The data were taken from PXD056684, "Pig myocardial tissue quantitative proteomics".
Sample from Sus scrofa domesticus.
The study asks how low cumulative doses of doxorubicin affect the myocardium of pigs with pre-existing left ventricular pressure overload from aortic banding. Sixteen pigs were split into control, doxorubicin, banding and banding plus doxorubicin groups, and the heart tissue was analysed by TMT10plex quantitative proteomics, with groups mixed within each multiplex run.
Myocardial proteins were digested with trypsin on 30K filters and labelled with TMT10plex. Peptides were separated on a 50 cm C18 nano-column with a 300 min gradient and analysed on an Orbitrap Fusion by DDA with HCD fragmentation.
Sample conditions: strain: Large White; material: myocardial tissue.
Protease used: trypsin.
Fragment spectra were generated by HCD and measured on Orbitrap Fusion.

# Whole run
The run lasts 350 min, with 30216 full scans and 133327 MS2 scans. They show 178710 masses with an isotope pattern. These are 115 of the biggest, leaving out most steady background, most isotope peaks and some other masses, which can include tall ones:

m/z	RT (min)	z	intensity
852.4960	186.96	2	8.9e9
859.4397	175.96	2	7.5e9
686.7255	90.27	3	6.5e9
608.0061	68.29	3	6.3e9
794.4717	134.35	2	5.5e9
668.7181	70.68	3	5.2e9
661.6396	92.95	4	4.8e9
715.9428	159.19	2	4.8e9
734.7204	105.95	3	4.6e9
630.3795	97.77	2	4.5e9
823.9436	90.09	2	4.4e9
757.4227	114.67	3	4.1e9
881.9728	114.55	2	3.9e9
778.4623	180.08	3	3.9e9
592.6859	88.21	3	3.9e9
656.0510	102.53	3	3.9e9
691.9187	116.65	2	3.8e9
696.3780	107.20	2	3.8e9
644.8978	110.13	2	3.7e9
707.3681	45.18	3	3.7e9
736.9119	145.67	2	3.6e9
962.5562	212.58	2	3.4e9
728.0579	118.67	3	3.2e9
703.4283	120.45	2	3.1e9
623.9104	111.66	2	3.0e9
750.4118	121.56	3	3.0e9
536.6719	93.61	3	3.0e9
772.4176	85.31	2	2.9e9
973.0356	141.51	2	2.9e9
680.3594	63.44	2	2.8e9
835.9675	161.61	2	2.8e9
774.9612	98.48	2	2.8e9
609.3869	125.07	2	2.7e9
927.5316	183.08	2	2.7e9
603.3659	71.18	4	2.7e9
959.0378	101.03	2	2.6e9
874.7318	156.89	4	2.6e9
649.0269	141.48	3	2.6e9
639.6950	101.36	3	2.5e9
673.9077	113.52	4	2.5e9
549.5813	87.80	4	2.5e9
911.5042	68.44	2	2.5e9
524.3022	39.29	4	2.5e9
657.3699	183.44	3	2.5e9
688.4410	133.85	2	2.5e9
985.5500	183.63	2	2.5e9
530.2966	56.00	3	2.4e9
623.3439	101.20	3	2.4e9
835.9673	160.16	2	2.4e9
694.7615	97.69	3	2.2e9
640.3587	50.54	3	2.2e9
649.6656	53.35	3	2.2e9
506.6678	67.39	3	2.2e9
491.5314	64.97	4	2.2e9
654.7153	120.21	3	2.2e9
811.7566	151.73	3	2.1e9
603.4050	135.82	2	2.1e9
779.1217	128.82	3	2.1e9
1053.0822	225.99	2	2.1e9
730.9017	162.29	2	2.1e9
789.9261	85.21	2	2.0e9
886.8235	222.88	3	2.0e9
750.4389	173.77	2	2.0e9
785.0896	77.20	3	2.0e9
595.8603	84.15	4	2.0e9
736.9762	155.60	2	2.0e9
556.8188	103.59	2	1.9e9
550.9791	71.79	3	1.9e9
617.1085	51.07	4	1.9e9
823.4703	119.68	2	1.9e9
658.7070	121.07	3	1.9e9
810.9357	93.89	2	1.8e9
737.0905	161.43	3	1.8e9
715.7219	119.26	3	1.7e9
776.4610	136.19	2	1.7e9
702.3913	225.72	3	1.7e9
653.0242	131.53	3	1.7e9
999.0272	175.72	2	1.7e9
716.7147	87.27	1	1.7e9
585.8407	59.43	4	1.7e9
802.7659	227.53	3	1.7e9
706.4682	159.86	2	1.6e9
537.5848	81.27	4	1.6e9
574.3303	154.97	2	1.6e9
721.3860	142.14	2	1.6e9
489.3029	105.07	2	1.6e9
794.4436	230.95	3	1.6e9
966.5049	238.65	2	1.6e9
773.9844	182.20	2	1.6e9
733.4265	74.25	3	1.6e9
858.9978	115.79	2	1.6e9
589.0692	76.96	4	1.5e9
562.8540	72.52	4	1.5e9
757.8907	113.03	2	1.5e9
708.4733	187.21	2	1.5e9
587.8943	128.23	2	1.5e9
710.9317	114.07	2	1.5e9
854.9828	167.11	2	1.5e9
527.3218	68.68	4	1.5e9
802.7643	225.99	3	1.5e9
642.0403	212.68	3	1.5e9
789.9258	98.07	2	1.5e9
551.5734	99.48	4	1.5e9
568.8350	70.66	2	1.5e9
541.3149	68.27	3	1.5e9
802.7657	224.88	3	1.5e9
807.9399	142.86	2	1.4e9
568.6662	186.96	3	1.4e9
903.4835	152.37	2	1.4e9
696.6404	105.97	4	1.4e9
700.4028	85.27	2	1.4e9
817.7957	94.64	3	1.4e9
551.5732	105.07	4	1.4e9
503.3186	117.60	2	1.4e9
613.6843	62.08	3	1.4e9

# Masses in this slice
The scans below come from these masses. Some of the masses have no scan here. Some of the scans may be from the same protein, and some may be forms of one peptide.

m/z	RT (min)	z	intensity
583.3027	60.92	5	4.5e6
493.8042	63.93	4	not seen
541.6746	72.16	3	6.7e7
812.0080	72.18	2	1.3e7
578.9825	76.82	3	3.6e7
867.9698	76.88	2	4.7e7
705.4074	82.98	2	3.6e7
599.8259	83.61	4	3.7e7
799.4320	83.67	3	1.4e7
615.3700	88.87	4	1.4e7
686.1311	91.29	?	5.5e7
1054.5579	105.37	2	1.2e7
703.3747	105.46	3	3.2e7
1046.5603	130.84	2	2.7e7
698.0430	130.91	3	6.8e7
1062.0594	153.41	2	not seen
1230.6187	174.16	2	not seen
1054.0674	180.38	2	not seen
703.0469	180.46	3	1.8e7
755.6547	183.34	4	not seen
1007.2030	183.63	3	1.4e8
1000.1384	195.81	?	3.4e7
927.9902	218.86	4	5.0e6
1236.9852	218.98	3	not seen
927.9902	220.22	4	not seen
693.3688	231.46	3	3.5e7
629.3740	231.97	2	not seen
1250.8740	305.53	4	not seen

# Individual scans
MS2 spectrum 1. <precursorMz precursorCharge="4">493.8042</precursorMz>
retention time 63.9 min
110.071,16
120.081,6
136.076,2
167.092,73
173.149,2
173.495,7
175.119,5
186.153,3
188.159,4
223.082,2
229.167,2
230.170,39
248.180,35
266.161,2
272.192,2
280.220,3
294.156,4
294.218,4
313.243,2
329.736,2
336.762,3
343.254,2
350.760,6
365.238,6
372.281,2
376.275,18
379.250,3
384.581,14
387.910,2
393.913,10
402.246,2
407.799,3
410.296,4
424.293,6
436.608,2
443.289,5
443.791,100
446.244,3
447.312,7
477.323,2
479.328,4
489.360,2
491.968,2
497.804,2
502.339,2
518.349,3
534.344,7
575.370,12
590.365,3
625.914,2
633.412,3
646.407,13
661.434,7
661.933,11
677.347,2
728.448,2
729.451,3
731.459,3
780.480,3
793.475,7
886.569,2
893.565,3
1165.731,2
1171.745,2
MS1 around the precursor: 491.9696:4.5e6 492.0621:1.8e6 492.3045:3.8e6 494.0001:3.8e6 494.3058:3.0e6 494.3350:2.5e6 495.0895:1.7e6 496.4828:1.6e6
Peak labels: 376.275 is y1; 447.312 is y2; 518.349 is y3; 575.370 is y4; 646.407 is y5; 793.475 is y6; 329.736 is b2(2+); 886.569 is b4; 443.791 is b4(2+); 590.365 is b6(2+); 393.913 is b6(3+); 110.071 is immonium H; 120.081 is immonium F; 230.170 is cleaved tag
Likeliest peptide: (tmt)-AK(tmt)LDVH(cam)FAGAAK(tmt) (prob. 0.75)
Source protein: Filamin-C isoform b (A0A480U5F8), if the peptide is right

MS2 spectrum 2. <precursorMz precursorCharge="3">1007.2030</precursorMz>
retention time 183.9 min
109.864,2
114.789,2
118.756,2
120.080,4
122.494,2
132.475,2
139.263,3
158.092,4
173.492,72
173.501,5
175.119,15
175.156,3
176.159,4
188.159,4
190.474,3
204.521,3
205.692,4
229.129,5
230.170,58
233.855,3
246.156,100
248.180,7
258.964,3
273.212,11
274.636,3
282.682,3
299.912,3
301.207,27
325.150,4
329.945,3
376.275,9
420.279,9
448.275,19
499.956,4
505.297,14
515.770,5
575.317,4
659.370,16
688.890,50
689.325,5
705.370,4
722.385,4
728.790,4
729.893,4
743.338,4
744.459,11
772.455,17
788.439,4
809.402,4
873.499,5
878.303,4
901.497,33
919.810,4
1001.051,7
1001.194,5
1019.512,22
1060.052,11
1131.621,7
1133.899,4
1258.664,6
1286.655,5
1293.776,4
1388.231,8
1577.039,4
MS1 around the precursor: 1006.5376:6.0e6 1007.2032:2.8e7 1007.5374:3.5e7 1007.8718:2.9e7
Peak labels: 175.119 is y1; 246.156 is y2; 575.317 is y5; 722.385 is y6; 1019.512 is y9; 688.890 is y10(2+); 1060.052 is y17(2+); 1286.655 is y22(2+); 301.207 is b1; 448.275 is b2; 505.297 is b3; 659.370 is b5; 772.455 is b6; 901.497 is b7; 1001.051 is b15(2+); 158.092 is y1-NH3; 229.129 is y2-NH3; 273.212 is a1; 420.279 is a2; 744.459 is a6; 873.499 is a7; 1001.194 is precursor-H2O(3+); 120.080 is immonium F; 230.170 is cleaved tag
Likeliest peptide: (tmt)-AFGPGLEPTGC(cam)IVDK(tmt)PAEFTIDAR (prob. 0.99)
Source protein: Filamin-C isoform b (A0A480U5F8)

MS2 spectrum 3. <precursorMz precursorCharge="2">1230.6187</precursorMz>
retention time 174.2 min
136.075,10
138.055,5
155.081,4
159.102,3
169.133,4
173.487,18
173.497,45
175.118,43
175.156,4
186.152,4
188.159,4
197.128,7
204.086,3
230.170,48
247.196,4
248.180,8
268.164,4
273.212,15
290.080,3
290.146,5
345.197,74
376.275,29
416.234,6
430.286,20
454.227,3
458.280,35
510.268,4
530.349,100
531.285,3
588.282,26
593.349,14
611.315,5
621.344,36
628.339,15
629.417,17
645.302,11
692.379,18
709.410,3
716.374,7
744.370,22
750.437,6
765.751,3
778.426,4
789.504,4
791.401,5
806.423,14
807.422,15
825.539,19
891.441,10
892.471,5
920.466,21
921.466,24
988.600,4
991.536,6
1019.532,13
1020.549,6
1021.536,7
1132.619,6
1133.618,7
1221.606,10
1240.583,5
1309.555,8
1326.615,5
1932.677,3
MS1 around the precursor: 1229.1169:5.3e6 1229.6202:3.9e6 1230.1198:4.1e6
Peak labels: 376.275 is y1; 530.349 is y3; 629.417 is y4; 825.539 is y6; 988.600 is y7; 345.197 is b1; 416.234 is b2; 588.282 is b4; 645.302 is b5; 744.370 is b6; 891.441 is b7; 1309.555 is b10; 716.374 is a6; 1221.606 is precursor-H2O(2+); 136.075 is immonium Y; 230.170 is cleaved tag
Likeliest peptide: (tmt)-DAGDGVFEC(cam)EYYPVVPGK(tmt) (prob. 0.90)
Source protein: Filamin-C isoform b (A0A480U5F8)
Apparently also in the isolation window: (tmt)-DLYANNVLSGGTTMYPGIADR/2 at m/z 1229.12, with 175.118 is y1; 290.146 is y2; 458.280 is b2; 531.285 is y5; 621.344 is b3; 628.339 is y6; 692.379 is b4; 791.401 is y7; 806.423 is b5; 920.466 is b6; 1019.532 is b7; 1132.619 is b8

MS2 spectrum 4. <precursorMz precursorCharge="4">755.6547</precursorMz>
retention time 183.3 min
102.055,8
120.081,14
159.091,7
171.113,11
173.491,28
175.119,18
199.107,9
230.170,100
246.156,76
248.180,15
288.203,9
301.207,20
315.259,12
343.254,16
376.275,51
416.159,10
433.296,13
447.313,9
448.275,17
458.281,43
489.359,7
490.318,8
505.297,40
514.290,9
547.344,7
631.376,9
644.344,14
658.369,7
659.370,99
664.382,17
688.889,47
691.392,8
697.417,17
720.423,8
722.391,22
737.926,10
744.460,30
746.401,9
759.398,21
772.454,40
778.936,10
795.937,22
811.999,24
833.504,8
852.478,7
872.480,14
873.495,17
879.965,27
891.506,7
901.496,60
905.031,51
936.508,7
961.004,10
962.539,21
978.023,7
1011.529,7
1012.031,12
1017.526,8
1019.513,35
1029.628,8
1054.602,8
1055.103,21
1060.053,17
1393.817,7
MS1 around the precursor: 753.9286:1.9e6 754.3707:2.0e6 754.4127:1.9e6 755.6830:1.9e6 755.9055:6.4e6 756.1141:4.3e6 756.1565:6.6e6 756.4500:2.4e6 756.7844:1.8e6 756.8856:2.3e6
The same neutral mass as scan 2, at another charge. Shared peaks include scan 2's b5, b6, b7, y1, y2, y9, y10(2+) and y17(2+).
Peak labels: 175.119 is y1; 246.156 is y2; 1019.513 is y9; 688.889 is y10(2+); 746.401 is y11(2+); 795.937 is y12(2+); 852.478 is y13(2+); 961.004 is y15(2+); 1011.529 is y16(2+); 1060.053 is y17(2+); 301.207 is b1; 448.275 is b2; 505.297 is b3; 659.370 is b5; 772.454 is b6; 901.496 is b7; 631.376 is a5; 744.460 is a6; 171.113 is internal-GL; 199.107 is internal-PT; 416.159 is internal-PTGC(cam); 102.055 is immonium E; 120.081 is immonium F; 230.170 is cleaved tag; 1012.031 is y16(2+) iso1
Likeliest peptide: (tmt)-AFGPGLEPTGC(cam)IVDK(tmt)PAEFTIDAR (prob. 0.99)
Source protein: Filamin-C isoform b (A0A480U5F8)

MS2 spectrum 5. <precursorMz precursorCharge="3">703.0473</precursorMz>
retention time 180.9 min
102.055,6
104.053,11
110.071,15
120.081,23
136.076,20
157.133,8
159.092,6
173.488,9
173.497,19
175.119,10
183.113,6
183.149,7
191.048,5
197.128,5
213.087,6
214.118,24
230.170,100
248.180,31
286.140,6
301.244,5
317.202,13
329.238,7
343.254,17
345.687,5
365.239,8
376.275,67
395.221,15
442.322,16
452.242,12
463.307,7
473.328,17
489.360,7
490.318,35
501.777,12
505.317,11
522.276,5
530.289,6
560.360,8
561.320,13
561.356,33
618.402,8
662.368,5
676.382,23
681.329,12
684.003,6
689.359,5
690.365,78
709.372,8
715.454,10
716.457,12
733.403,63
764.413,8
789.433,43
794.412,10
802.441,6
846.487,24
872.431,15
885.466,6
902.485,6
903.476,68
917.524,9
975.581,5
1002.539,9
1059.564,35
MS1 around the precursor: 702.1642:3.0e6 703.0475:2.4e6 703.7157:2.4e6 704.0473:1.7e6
Peak labels: 376.275 is y1; 490.318 is y2; 561.356 is y3; 676.382 is y4; 733.403 is y5; 846.487 is y6; 917.524 is y7; 317.202 is b1; 561.320 is b3; 690.365 is b4; 789.433 is b5; 903.476 is b6; 1002.539 is b7; 1059.564 is b8; 885.466 is b6-H2O; 662.368 is a4; 214.118 is internal-VN; 286.140 is internal-LGD; 102.055 is immonium E; 104.053 is immonium M; 120.081 is immonium F; 230.170 is cleaved tag
Likeliest peptide: (tmt)-SPFEVNVGMALGDANK(tmt) (prob. 0.99)
Source protein: Filamin-C isoform b (A0A480U5F8)

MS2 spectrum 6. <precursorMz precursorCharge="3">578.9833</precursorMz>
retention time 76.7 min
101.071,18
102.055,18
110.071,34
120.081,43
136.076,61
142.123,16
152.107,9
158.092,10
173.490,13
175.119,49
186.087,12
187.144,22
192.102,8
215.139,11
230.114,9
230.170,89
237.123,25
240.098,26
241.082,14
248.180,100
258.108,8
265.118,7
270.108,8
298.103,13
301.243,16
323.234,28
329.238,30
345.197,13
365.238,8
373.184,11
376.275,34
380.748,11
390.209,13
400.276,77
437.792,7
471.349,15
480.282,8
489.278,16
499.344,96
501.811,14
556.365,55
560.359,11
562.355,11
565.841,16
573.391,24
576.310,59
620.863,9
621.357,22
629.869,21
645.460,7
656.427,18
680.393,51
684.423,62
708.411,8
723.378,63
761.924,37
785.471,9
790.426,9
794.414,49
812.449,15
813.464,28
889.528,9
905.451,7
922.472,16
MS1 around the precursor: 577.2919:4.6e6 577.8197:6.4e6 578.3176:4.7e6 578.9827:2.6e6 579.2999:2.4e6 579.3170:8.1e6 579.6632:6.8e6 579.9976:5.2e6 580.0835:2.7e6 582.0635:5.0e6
Peak labels: 175.119 is y1; 390.209 is y3; 489.278 is y4; 576.310 is y5; 723.378 is y6; 794.414 is y7; 922.472 is y8; 329.238 is b1; 400.276 is b2; 499.344 is b3; 556.365 is b4; 684.423 is b5; 813.464 is b6; 158.092 is y1-NH3; 373.184 is y3-NH3; 905.451 is y8-NH3; 301.243 is a1; 471.349 is a3; 656.427 is a5; 785.471 is a6; 186.087 is internal-GQ; 230.114 is internal-QE-CO; 240.098 is internal-QE-H2O; 258.108 is internal-QE; 101.071 is immonium Q; 102.055 is immonium E; 120.081 is immonium F; 230.170 is cleaved tag
Likeliest peptide: (tmt)-VAVGQEQAFSVNTR (prob. 0.99)
Source protein: Filamin-C isoform b (A0A480U5F8)

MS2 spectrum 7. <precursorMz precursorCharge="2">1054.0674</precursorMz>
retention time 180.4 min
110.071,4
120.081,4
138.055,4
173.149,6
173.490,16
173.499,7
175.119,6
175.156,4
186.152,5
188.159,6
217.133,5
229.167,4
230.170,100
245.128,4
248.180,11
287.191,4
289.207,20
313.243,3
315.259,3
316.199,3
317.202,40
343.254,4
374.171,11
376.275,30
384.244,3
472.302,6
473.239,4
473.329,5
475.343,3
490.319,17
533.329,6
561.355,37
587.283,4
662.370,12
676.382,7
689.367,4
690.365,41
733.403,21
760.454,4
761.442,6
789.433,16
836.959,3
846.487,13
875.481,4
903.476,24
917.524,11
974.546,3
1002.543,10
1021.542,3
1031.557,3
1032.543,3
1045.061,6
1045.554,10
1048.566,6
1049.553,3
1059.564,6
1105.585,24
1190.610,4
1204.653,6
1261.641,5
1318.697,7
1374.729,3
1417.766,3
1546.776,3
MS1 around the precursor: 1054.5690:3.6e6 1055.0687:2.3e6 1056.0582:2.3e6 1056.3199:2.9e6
Same neutral mass as scan 5, in a different charge state. Shared peaks include that scan's b8, y1, y2, y3, y4, y5, y6 and y7.
Peak labels: 376.275 is y1; 490.319 is y2; 561.355 is y3; 676.382 is y4; 733.403 is y5; 846.487 is y6; 917.524 is y7; 1048.566 is y8; 1105.585 is y9; 1204.653 is y10; 1318.697 is y11; 1417.766 is y12; 317.202 is b1; 690.365 is b4; 789.433 is b5; 903.476 is b6; 1002.543 is b7; 1059.564 is b8; 1190.610 is b9; 1261.641 is b10; 1374.729 is b11; 1546.776 is b13; 289.207 is a1; 533.329 is a3; 662.370 is a4; 761.442 is a5; 875.481 is a6; 974.546 is a7; 1045.061 is precursor-H2O(2+); 1045.554 is precursor-NH3(2+); 217.133 is internal-PF-CO; 245.128 is internal-PF; 374.171 is internal-PFE; 473.239 is internal-PFEV; 587.283 is internal-PFEVN; 120.081 is immonium F; 230.170 is cleaved tag
Likeliest peptide: (tmt)-SPFEVNVGMALGDANK(tmt) (prob. 0.99)
Source protein: Filamin-C isoform b (A0A480U5F8)

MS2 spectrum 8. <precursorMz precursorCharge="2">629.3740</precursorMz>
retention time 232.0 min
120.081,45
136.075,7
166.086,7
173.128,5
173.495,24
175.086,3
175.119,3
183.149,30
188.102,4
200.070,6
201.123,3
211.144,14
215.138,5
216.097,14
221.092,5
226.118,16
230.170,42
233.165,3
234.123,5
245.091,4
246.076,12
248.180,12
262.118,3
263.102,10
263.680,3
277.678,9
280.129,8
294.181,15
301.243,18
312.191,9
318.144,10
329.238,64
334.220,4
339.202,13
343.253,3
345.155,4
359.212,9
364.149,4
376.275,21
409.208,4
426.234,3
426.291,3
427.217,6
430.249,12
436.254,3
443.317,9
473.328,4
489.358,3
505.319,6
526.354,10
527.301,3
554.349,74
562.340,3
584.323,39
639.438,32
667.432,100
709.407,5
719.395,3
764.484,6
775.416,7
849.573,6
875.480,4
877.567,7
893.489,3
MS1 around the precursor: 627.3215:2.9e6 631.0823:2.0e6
Peak labels: 166.086 is y1; 280.129 is y2; 329.238 is b1; 426.291 is b2; 554.349 is b3; 667.432 is b4; 764.484 is b5; 877.567 is b6; 262.118 is y2-H2O; 263.102 is y2-NH3; 364.149 is y3-NH3; 301.243 is a1; 526.354 is a3; 639.438 is a4; 849.573 is a6; 183.149 is internal-LP-CO; 188.102 is internal-TN-CO; 211.144 is internal-LP; 215.138 is internal-IT; 216.097 is internal-TN; 226.118 is internal-PQ; 294.181 is internal-PIT-H2O; 312.191 is internal-PIT; 339.202 is internal-PQL; 426.234 is internal-PITN; 436.254 is internal-PQLP; 120.081 is immonium F; 230.170 is cleaved tag
Likeliest peptide: (tmt)-VPQLPITNF (prob. 0.99)
Source protein: Filamin-C isoform b (A0A480U5F8)

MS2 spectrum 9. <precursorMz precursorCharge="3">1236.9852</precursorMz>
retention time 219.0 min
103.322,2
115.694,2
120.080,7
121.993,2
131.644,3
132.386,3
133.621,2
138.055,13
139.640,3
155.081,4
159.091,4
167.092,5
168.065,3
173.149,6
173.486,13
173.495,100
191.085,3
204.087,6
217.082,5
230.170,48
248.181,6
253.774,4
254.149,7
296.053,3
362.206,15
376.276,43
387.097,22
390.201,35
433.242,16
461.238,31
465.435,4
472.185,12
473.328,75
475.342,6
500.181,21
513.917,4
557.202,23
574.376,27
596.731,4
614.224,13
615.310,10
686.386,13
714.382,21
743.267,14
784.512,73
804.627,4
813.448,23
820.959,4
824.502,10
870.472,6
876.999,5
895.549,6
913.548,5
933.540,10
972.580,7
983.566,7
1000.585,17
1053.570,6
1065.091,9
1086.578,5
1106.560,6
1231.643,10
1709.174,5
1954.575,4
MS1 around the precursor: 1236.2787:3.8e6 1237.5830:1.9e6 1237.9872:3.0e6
Peak labels: 376.276 is y1; 475.342 is y2; 824.502 is y5; 1053.570 is y7; 876.999 is y11(2+); 933.540 is y12(2+); 390.201 is b1; 461.238 is b2; 615.310 is b4; 714.382 is b5; 813.448 is b6; 870.472 is b7; 362.206 is a1; 433.242 is a2; 686.386 is a5; 254.149 is internal-PGV; 120.080 is immonium F; 230.170 is cleaved tag
Likeliest peptide: (tmt)-C(cam)APGVVGPAEADIDFDIIK(tmt)NDNDTFTVK(tmt) (prob. 0.90)
Source protein: Filamin-C isoform b (A0A480U5F8)

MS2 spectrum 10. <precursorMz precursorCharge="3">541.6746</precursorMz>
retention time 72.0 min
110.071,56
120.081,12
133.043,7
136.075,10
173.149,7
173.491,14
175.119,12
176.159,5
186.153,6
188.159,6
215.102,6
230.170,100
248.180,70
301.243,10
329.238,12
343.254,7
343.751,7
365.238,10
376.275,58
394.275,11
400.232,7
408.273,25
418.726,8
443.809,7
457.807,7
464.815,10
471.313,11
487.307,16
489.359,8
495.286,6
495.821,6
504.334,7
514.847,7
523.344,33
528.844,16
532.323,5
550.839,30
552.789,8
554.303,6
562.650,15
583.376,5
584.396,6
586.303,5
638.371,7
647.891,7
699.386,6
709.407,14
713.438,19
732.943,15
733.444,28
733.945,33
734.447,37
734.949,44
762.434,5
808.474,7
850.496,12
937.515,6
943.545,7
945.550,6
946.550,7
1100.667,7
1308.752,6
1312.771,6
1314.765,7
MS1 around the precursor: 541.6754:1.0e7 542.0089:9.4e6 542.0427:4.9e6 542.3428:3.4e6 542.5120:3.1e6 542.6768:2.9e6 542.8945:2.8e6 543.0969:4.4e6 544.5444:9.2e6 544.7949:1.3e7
Peak labels: 376.275 is y1; 523.344 is y2; 638.371 is y3; 709.407 is y4; 808.474 is y5; 937.515 is y6; 647.891 is y7(2+); 329.238 is b1; 343.751 is b2(2+); 408.273 is b3(2+); 457.807 is b4(2+); 1100.667 is b6; 550.839 is b6(2+); 301.243 is a1; 120.081 is immonium F; 230.170 is cleaved tag
Likeliest peptide: (tmt)-VK(tmt)EVADFK(tmt) (prob. 0.99)
Source protein: Filamin-C isoform b (A0A480U5F8)

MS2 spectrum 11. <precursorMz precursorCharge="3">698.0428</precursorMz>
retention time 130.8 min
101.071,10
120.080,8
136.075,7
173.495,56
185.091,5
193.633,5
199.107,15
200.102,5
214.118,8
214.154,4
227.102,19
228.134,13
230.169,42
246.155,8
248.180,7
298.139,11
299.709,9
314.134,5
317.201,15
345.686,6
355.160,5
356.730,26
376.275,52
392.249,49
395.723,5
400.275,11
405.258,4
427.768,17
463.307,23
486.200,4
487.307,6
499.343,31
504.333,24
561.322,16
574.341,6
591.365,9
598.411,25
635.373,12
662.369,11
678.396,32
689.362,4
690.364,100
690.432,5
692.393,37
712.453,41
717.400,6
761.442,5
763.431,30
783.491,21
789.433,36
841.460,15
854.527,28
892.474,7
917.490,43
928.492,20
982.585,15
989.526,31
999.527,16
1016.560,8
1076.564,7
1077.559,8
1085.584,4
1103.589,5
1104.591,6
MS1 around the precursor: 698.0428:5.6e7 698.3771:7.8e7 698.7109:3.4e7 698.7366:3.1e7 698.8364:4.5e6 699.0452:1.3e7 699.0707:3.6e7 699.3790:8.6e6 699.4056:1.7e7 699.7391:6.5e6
Peak labels: 376.275 is y1; 504.333 is y2; 635.373 is y3; 692.393 is y4; 763.431 is y5; 892.474 is y6; 989.526 is y7; 1076.564 is y8; 317.201 is b1; 561.322 is b3; 690.364 is b4; 789.433 is b5; 917.490 is b6; 1016.560 is b7; 1103.589 is b8; 487.307 is y2-NH3; 999.527 is b7-NH3; 1085.584 is b8-H2O; 662.369 is a4; 761.442 is a5; 185.091 is internal-SP; 199.107 is internal-PE-CO; 227.102 is internal-PE; 228.134 is internal-VQ; 298.139 is internal-PEA; 314.134 is internal-SPE; 355.160 is internal-PEAG; 486.200 is internal-PEAGM; 101.071 is immonium Q; 120.080 is immonium F; 230.169 is cleaved tag; 1077.559 is y8 iso1; 1104.591 is b8 iso1
Likeliest peptide: (tmt)-SPFEVQVSPEAGMQK(tmt) (prob. 0.99)
Source protein: Filamin-C isoform b (A0A480U5F8)
Apparently also in the isolation window: (tmt)-AVVVNAAQLASYSQSK(tmt)/3 at m/z 698.74, with 400.275 is b2; 463.307 is y2; 499.343 is b3; 591.365 is y3; 598.411 is b4; 678.396 is y4; 712.453 is b5; 783.491 is b6; 841.460 is y5; 854.527 is b7; 928.492 is y6; 982.585 is b8

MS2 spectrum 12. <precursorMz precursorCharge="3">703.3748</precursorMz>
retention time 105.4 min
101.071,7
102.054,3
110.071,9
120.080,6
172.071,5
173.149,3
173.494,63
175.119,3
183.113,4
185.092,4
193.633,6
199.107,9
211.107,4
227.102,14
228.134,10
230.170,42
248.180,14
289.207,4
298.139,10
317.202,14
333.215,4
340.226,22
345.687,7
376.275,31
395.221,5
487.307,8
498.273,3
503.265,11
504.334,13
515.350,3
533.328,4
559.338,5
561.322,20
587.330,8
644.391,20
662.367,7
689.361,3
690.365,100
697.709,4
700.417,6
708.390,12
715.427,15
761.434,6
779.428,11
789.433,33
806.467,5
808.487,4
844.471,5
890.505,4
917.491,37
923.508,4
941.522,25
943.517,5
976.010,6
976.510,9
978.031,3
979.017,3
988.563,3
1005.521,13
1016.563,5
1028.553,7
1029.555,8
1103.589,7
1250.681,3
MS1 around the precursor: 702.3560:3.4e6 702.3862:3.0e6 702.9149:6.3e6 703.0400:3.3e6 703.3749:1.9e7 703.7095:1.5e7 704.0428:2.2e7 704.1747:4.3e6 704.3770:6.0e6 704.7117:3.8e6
Against scan 11, the neutral mass is about 16.00 Da heavier. The peaks in common include that scan's b3, b4, b5, b6, b7, b8, y1 and y2. Shifted by that mass: that scan's y4 to 708.390, y5 to 779.428, y7 to 1005.521.
Peak labels: 376.275 is y1; 504.334 is y2; 708.390 is y4; 779.428 is y5; 1005.521 is y7; 503.265 is y7(2+); 317.202 is b1; 561.322 is b3; 690.365 is b4; 789.433 is b5; 917.491 is b6; 1016.563 is b7; 1103.589 is b8; 487.307 is y2-NH3; 644.391 is y4-CH4SO; 715.427 is y5-CH4SO; 844.471 is y6-CH4SO; 941.522 is y7-CH4SO; 1028.553 is y8-CH4SO; 289.207 is a1; 533.328 is a3; 662.367 is a4; 761.434 is a5; 988.563 is a7; 185.092 is internal-SP; 199.107 is internal-PE-CO; 227.102 is internal-PE; 228.134 is internal-VQ; 298.139 is internal-PEA; 101.071 is immonium Q; 102.054 is immonium E; 120.080 is immonium F; 230.170 is cleaved tag; 1029.555 is y8-CH4SO iso1
Likeliest peptide: (tmt)-SPFEVQVSPEAGM(ox)QK(tmt) (prob. 0.99)
Source protein: Filamin-C isoform b (A0A480U5F8)

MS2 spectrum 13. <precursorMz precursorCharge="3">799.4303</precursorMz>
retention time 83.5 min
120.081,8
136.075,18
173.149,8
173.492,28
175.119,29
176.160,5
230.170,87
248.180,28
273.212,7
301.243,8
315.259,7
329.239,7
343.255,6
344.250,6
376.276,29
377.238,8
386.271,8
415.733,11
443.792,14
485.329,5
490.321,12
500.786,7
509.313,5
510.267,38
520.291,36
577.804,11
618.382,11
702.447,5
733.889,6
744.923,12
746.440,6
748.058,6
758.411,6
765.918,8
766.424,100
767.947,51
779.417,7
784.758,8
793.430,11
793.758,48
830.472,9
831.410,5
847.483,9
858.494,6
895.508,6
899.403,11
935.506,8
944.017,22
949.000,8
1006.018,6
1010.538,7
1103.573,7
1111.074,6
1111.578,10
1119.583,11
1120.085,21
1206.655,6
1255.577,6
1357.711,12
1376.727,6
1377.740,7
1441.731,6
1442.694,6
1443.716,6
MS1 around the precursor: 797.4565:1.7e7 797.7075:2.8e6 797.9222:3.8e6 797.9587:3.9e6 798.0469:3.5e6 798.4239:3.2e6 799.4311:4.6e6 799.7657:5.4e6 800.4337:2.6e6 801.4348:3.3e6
Peak labels: 175.119 is y1; 510.267 is y4; 520.291 is y7(2+); 577.804 is y8(2+); 1006.018 is y16(2+); 386.271 is b1; 415.733 is b5(2+); 500.786 is b7(2+); 1357.711 is b10; 944.017 is b13(2+); 1111.578 is b16(2+); 935.506 is b13-NH3(2+); 793.430 is precursor-H2O(3+); 793.758 is precursor-NH3(3+); 120.081 is immonium F; 230.170 is cleaved tag
Likeliest peptide: (tmt)-RDTVEVALEDK(tmt)GDSTFR (prob. 0.90)
Source protein: Filamin-C isoform b (A0A480U5F8)

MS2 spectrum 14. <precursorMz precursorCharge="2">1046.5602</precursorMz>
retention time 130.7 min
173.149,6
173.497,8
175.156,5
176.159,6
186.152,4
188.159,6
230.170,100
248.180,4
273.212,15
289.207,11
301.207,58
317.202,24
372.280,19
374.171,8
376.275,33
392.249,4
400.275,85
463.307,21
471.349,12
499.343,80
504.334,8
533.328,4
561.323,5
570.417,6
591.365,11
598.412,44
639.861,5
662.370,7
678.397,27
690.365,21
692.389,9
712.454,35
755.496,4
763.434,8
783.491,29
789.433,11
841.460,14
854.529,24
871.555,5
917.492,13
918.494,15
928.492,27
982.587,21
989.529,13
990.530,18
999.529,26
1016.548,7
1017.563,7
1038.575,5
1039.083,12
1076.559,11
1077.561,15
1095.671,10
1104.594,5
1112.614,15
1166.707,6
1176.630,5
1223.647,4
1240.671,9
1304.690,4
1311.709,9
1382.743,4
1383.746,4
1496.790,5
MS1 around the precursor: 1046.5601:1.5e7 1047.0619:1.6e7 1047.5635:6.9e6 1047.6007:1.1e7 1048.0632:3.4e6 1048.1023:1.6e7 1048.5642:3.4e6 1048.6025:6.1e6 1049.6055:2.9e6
Same neutral mass as scan 11, in a different charge state and at about the same time. The peaks in common include scan 11's b5, b6, y1, y2, y4, y5, y7 and y8.
Peak labels: 376.275 is y1; 504.334 is y2; 692.389 is y4; 763.434 is y5; 989.529 is y7; 1076.559 is y8; 317.202 is b1; 561.323 is b3; 690.365 is b4; 789.433 is b5; 917.492 is b6; 999.529 is b7-NH3; 289.207 is a1; 533.328 is a3; 662.370 is a4; 230.170 is cleaved tag; 918.494 is b6 iso1
Likeliest peptide: (tmt)-SPFEVQVSPEAGMQK(tmt) (prob. 0.99)
Source protein: Filamin-C isoform b (A0A480U5F8)

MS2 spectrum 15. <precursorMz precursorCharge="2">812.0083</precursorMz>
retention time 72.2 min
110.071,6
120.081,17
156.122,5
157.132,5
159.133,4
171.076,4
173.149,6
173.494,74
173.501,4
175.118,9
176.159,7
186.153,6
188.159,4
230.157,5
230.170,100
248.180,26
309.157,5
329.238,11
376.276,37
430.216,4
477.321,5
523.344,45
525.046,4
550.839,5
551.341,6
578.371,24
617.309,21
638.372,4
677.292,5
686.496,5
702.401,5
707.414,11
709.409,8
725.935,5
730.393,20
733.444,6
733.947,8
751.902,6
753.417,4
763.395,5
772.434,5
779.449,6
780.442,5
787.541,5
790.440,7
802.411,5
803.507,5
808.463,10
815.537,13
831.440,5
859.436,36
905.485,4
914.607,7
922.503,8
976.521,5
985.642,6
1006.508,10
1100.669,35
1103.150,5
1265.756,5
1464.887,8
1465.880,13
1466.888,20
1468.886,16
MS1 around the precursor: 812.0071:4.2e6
The same neutral mass as scan 10, in a different charge state and at about the same time. The peaks in common include that scan's b1, b6, b6(2+), y1, y2, y3 and y4.
Peak labels: 376.276 is y1; 523.344 is y2; 638.372 is y3; 709.409 is y4; 329.238 is b1; 686.496 is b2; 815.537 is b3; 914.607 is b4; 985.642 is b5; 1100.669 is b6; 550.839 is b6(2+); 787.541 is a3; 120.081 is immonium F; 230.170 is cleaved tag; 551.341 is b6(2+) iso1
Likeliest peptide: (tmt)-VK(tmt)EVADFK(tmt) (prob. 0.99)
Source protein: Filamin-C isoform b (A0A480U5F8)

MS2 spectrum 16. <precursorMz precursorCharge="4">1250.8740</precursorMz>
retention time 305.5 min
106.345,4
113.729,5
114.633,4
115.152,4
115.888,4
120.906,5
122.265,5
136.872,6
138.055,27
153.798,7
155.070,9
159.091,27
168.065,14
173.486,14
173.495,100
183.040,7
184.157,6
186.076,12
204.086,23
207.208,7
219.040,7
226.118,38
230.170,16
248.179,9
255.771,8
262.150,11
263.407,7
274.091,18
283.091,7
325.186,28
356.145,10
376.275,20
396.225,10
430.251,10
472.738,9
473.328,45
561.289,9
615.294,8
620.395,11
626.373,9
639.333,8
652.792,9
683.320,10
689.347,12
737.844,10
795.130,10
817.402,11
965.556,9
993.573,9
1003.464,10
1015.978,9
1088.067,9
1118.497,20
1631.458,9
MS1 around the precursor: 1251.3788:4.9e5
Peak labels: 376.275 is y1; 473.328 is y2; 620.395 is y3; 430.251 is b2; 561.289 is b3; 689.347 is b4; 817.402 is b5; 1003.464 is b7; 1118.497 is b8; 325.186 is internal-VPQ; 356.145 is internal-PEE; 683.320 is internal-PEEIVD; 159.091 is immonium W; 230.170 is cleaved tag
Likeliest peptide: (tmt)-EAMQQADDWLGVPQVIAPEEIVDPNVDEHSVM(ox)TYLSQFPK(tmt) (prob. 0.60)
Source protein: Filamin-C isoform b (A0A480U5F8), if the peptide is right

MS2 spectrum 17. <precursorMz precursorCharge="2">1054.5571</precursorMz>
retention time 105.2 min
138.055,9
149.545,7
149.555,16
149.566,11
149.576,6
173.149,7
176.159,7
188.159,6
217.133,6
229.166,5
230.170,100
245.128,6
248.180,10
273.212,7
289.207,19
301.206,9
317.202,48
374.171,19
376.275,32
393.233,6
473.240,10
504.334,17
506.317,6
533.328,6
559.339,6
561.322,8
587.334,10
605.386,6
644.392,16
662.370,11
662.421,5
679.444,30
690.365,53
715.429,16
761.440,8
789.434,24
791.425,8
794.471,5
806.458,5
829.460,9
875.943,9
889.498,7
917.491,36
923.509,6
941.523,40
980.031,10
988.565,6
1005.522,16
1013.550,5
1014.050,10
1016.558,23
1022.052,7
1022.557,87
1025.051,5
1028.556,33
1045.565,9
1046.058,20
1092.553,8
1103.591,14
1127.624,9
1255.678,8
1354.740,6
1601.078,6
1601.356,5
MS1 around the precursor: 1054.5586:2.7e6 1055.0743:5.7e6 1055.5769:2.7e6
The same neutral mass as scan 12, in a different charge state and at about the same time. Shared peaks include scan 12's b4, b5, b6, b7, b8, y1, y2 and y7.
Peak labels: 376.275 is y1; 504.334 is y2; 1005.522 is y7; 1092.553 is y8; 317.202 is b1; 561.322 is b3; 690.365 is b4; 789.434 is b5; 917.491 is b6; 1016.558 is b7; 1103.591 is b8; 644.392 is y4-CH4SO; 715.429 is y5-CH4SO; 941.523 is y7-CH4SO; 1028.556 is y8-CH4SO; 1127.624 is y9-CH4SO; 1255.678 is y10-CH4SO; 289.207 is a1; 533.328 is a3; 662.370 is a4; 761.440 is a5; 889.498 is a6; 988.565 is a7; 1022.557 is precursor-CH4SO(2+); 374.171 is internal-PFE; 473.240 is internal-PFEV; 230.170 is cleaved tag
Likeliest peptide: (tmt)-SPFEVQVSPEAGM(ox)QK(tmt) (prob. 0.99)
Source protein: Filamin-C isoform b (A0A480U5F8)

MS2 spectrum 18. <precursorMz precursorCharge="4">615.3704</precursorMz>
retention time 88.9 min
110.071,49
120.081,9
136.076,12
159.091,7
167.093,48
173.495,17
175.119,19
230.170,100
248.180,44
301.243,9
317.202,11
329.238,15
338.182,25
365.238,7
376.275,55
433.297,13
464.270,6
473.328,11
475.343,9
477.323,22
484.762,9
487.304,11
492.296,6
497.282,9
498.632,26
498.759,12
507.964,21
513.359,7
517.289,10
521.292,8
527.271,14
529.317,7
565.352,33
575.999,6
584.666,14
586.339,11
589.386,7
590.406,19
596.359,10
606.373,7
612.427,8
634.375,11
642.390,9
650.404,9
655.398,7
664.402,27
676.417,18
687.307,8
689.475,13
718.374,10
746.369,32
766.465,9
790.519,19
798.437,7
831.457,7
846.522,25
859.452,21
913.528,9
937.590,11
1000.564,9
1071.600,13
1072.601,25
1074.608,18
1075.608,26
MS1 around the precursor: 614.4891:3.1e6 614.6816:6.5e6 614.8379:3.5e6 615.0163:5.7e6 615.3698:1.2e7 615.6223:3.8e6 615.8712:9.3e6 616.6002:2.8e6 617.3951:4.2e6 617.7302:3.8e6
Peak labels: 376.275 is y1; 477.323 is y2; 590.406 is y3; 689.475 is y4; 790.519 is y5; 937.590 is y6; 487.304 is b3; 565.352 is b7(2+); 664.402 is b9(2+); 507.964 is b10(3+); 655.398 is b9-H2O(2+); 110.071 is immonium H; 120.081 is immonium F; 230.170 is cleaved tag
Likeliest peptide: (tmt)-TGVEVGK(tmt)PTH(cam)FTVLTK(tmt) (prob. 0.75)
Source protein: Filamin-C isoform b (A0A480U5F8), if the peptide is right

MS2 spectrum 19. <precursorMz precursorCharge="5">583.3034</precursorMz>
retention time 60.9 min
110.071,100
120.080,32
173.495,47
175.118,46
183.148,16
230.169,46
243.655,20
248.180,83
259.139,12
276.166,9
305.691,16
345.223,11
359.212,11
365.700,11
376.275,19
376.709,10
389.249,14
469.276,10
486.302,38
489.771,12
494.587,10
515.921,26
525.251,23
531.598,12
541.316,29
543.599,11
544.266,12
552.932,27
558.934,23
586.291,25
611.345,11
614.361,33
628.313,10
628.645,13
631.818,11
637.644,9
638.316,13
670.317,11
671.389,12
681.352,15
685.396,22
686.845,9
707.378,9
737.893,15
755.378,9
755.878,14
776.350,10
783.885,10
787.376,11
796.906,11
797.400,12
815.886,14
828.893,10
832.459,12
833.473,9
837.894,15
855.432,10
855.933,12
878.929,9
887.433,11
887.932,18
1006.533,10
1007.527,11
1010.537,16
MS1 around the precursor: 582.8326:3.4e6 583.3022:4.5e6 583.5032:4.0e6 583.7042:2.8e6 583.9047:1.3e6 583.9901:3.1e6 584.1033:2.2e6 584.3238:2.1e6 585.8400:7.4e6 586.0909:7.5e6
Peak labels: 175.118 is y1; 276.166 is y2; 389.249 is y3; 486.302 is y4; 243.655 is y4(2+); 614.361 is y6; 685.396 is y7; 832.459 is y8; 1006.533 is b6; 670.317 is b9(2+); 787.376 is b11(2+); 525.251 is b11(3+); 837.894 is b12(2+); 558.934 is b12(3+); 887.433 is b13(2+); 637.644 is b14(3+); 259.139 is y2-NH3; 469.276 is y4-NH3; 611.345 is y12-NH3(2+); 828.893 is b12-H2O(2+); 110.071 is immonium H; 120.080 is immonium F; 230.169 is cleaved tag; 887.932 is b13(2+) iso1
Likeliest peptide: (tmt)-C(cam)TYRPVM(ox)EGPHTVHVAFAGAPITR (prob. 0.99)
Source protein: Filamin-C isoform b (A0A480U5F8)

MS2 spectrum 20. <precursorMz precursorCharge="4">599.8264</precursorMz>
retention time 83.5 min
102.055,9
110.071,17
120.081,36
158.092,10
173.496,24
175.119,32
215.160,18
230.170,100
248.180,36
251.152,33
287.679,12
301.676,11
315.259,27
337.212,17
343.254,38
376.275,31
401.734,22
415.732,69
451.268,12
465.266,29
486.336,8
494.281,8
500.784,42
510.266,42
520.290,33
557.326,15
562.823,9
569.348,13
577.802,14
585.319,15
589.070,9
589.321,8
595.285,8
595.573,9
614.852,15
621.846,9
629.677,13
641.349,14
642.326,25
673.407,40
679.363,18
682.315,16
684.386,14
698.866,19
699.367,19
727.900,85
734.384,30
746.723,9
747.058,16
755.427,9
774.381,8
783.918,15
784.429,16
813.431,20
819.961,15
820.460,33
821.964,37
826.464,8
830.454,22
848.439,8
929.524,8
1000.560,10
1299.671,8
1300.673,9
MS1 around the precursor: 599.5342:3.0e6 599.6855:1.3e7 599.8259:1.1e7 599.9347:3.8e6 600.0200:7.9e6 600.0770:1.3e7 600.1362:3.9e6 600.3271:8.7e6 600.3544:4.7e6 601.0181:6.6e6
Same neutral mass as scan 13, in a different charge state and at about the same time. Shared peaks include scan 13's b5(2+), b7(2+), y1, y4, y7(2+) and y8(2+).
Peak labels: 175.119 is y1; 510.266 is y4; 682.315 is y6; 520.290 is y7(2+); 577.802 is y8(2+); 642.326 is y9(2+); 698.866 is y10(2+); 734.384 is y11(2+); 783.918 is y12(2+); 848.439 is y13(2+); 251.152 is b2(2+); 301.676 is b3(2+); 830.454 is b5; 415.732 is b5(2+); 929.524 is b6; 465.266 is b6(2+); 1000.560 is b7; 500.784 is b7(2+); 557.326 is b8(2+); 621.846 is b9(2+); 679.363 is b10(2+); 629.677 is b13(3+); 158.092 is y1-NH3; 585.319 is b3-NH3; 684.386 is b4-NH3; 813.431 is b5-NH3; 595.573 is precursor-NH3(4+); 102.055 is immonium E; 120.081 is immonium F; 230.170 is cleaved tag; 699.367 is y10(2+) iso1
Likeliest peptide: (tmt)-RDTVEVALEDK(tmt)GDSTFR (prob. 0.99)
Source protein: Filamin-C isoform b (A0A480U5F8)

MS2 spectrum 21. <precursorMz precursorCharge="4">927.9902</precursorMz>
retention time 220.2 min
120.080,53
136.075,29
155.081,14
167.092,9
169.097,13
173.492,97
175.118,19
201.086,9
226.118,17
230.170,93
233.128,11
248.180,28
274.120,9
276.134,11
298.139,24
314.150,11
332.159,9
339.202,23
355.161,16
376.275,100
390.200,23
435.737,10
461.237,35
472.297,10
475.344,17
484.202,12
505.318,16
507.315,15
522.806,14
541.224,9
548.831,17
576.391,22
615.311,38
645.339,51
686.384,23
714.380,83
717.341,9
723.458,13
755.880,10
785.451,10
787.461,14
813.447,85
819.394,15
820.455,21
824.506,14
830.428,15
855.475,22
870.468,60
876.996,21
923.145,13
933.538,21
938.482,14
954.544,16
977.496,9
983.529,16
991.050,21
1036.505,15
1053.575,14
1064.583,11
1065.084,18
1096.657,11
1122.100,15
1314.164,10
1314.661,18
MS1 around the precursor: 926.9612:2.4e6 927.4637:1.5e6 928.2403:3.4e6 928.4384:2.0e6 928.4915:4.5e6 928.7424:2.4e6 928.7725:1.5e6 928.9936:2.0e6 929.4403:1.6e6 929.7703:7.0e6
Same neutral mass as scan 9, at another charge. The peaks in common include scan 9's b6, b7, y1, y2, y5, y7, y11(2+) and y12(2+).
Peak labels: 376.275 is y1; 475.344 is y2; 576.391 is y3; 723.458 is y4; 824.506 is y5; 1053.575 is y7; 820.455 is y10(2+); 876.996 is y11(2+); 933.538 is y12(2+); 991.050 is y13(2+); 1064.583 is y14(2+); 1122.100 is y15(2+); 390.200 is b1; 461.237 is b2; 615.311 is b4; 714.380 is b5; 813.447 is b6; 870.468 is b7; 686.384 is a5; 785.451 is a6; 155.081 is internal-PG; 169.097 is internal-AP; 201.086 is internal-AE; 226.118 is internal-APG; 298.139 is internal-PAE; 355.161 is internal-GPAE; 484.202 is internal-PAEAD; 120.080 is immonium F; 230.170 is cleaved tag; 1065.084 is y14(2+) iso1
Likeliest peptide: (tmt)-C(cam)APGVVGPAEADIDFDIIK(tmt)NDNDTFTVK(tmt) (prob. 0.99)
Source protein: Filamin-C isoform b (A0A480U5F8)

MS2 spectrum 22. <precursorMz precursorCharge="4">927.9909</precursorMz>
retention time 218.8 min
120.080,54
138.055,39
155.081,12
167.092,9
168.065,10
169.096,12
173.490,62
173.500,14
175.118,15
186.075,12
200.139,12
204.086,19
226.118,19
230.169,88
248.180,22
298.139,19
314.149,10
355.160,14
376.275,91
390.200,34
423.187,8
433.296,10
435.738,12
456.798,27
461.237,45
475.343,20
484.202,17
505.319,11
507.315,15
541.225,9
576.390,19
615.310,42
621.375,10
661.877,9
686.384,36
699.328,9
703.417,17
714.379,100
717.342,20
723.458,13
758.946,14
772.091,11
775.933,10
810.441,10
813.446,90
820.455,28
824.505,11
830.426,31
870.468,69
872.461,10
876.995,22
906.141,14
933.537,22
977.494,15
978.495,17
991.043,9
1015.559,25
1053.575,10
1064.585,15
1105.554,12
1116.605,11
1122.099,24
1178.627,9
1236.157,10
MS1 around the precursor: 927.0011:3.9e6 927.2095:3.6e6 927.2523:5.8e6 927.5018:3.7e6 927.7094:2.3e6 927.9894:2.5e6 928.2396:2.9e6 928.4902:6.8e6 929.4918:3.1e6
The same neutral mass as scan 9, in a different charge state and at about the same time. The peaks in common include scan 9's b6, b7, y1, y2, y5, y7, y11(2+) and y12(2+).
Peak labels: 376.275 is y1; 475.343 is y2; 576.390 is y3; 723.458 is y4; 824.505 is y5; 1053.575 is y7; 820.455 is y10(2+); 876.995 is y11(2+); 933.537 is y12(2+); 991.043 is y13(2+); 1064.585 is y14(2+); 1122.099 is y15(2+); 1236.157 is y17(2+); 390.200 is b1; 461.237 is b2; 615.310 is b4; 714.379 is b5; 813.446 is b6; 870.468 is b7; 686.384 is a5; 155.081 is internal-PG; 169.096 is internal-AP; 226.118 is internal-APG; 298.139 is internal-PAE; 355.160 is internal-GPAE; 484.202 is internal-PAEAD; 120.080 is immonium F; 230.169 is cleaved tag
Likeliest peptide: (tmt)-C(cam)APGVVGPAEADIDFDIIK(tmt)NDNDTFTVK(tmt) (prob. 0.99)
Source protein: Filamin-C isoform b (A0A480U5F8)

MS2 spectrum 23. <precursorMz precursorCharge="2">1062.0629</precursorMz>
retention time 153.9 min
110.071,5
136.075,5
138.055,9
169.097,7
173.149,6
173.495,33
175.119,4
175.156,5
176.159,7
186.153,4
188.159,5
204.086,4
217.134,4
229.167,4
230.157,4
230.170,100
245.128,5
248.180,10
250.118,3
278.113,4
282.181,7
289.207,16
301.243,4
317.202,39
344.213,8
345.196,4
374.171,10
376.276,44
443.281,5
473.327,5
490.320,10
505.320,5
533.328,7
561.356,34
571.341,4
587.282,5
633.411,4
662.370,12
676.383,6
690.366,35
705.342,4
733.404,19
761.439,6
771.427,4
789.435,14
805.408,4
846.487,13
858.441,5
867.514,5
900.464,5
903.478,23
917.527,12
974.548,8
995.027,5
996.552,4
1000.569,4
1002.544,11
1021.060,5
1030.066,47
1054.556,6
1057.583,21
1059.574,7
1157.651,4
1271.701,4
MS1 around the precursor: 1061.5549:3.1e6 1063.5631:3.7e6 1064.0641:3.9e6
Against scan 7, this peptide measures about 15.99 Da heavier. Shared peaks include that scan's b8, y1, y2, y3, y4, y5, y6 and y7.
Peak labels: 376.276 is y1; 490.320 is y2; 561.356 is y3; 676.383 is y4; 733.404 is y5; 846.487 is y6; 917.527 is y7; 317.202 is b1; 690.366 is b4; 789.435 is b5; 903.478 is b6; 1002.544 is b7; 1059.574 is b8; 1000.569 is y8-CH4SO; 1057.583 is y9-CH4SO; 771.427 is b5-H2O; 289.207 is a1; 533.328 is a3; 662.370 is a4; 761.439 is a5; 974.548 is a7; 1030.066 is precursor-CH4SO(2+); 217.134 is internal-PF-CO; 245.128 is internal-PF; 374.171 is internal-PFE; 587.282 is internal-PFEVN; 230.170 is cleaved tag
Likeliest peptide: (tmt)-SPFEVNVGM(ox)ALGDANK(tmt) (prob. 0.99)
Source protein: Filamin-C isoform b (A0A480U5F8)

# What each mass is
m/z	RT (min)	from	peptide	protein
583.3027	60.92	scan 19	(tmt)-C(cam)TYRPVM(ox)EGPHTVHVAFAGAPITR	Filamin-C isoform b (A0A480U5F8)
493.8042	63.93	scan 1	(tmt)-AK(tmt)LDVH(cam)FAGAAK(tmt) (uncertain)	Filamin-C isoform b (A0A480U5F8), if the peptide is right
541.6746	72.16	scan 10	(tmt)-VK(tmt)EVADFK(tmt)	Filamin-C isoform b (A0A480U5F8)
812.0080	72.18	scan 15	(tmt)-VK(tmt)EVADFK(tmt)	Filamin-C isoform b (A0A480U5F8)
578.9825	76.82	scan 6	(tmt)-VAVGQEQAFSVNTR	Filamin-C isoform b (A0A480U5F8)
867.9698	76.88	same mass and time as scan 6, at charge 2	(tmt)-VAVGQEQAFSVNTR	Filamin-C isoform b (A0A480U5F8)
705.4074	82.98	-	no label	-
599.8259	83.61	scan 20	(tmt)-RDTVEVALEDK(tmt)GDSTFR	Filamin-C isoform b (A0A480U5F8)
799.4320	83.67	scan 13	(tmt)-RDTVEVALEDK(tmt)GDSTFR	Filamin-C isoform b (A0A480U5F8)
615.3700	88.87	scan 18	(tmt)-TGVEVGK(tmt)PTH(cam)FTVLTK(tmt) (uncertain)	Filamin-C isoform b (A0A480U5F8), if the peptide is right
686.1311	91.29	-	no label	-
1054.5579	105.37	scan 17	(tmt)-SPFEVQVSPEAGM(ox)QK(tmt)	Filamin-C isoform b (A0A480U5F8)
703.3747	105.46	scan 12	(tmt)-SPFEVQVSPEAGM(ox)QK(tmt)	Filamin-C isoform b (A0A480U5F8)
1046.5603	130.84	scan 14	(tmt)-SPFEVQVSPEAGMQK(tmt)	Filamin-C isoform b (A0A480U5F8)
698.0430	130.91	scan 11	(tmt)-SPFEVQVSPEAGMQK(tmt)	Filamin-C isoform b (A0A480U5F8)
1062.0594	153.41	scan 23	(tmt)-SPFEVNVGM(ox)ALGDANK(tmt)	Filamin-C isoform b (A0A480U5F8)
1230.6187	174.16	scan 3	(tmt)-DAGDGVFEC(cam)EYYPVVPGK(tmt)	Filamin-C isoform b (A0A480U5F8)
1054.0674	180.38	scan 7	(tmt)-SPFEVNVGMALGDANK(tmt)	Filamin-C isoform b (A0A480U5F8)
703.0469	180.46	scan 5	(tmt)-SPFEVNVGMALGDANK(tmt)	Filamin-C isoform b (A0A480U5F8)
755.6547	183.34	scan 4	(tmt)-AFGPGLEPTGC(cam)IVDK(tmt)PAEFTIDAR	Filamin-C isoform b (A0A480U5F8)
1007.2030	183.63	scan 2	(tmt)-AFGPGLEPTGC(cam)IVDK(tmt)PAEFTIDAR	Filamin-C isoform b (A0A480U5F8)
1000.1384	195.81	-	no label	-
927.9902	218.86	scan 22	(tmt)-C(cam)APGVVGPAEADIDFDIIK(tmt)NDNDTFTVK(tmt)	Filamin-C isoform b (A0A480U5F8)
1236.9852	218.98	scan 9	(tmt)-C(cam)APGVVGPAEADIDFDIIK(tmt)NDNDTFTVK(tmt)	Filamin-C isoform b (A0A480U5F8)
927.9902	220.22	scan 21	(tmt)-C(cam)APGVVGPAEADIDFDIIK(tmt)NDNDTFTVK(tmt)	Filamin-C isoform b (A0A480U5F8)
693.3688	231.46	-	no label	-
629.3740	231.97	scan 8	(tmt)-VPQLPITNF	Filamin-C isoform b (A0A480U5F8)
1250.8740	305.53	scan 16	(tmt)-EAMQQADDWLGVPQVIAPEEIVDPNVDEHSVM(ox)TYLSQFPK(tmt) (uncertain)	Filamin-C isoform b (A0A480U5F8), if the peptide is right

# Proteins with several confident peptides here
- Scans 2, 3, 4, 5, 6, 7, 8, 9, 10, 11, 12, 13, 14, 15, 17, 19, 20, 21, 22 and 23: 10 peptides of Filamin-C isoform b (A0A480U5F8). These scans cover residues 174-182, 363-378, 422-462, 492-499, 528-545, 560-574, 673-696, 806-833 and 979-992 of its 2693 residues. Scans 1, 16 and 18 may belong here too.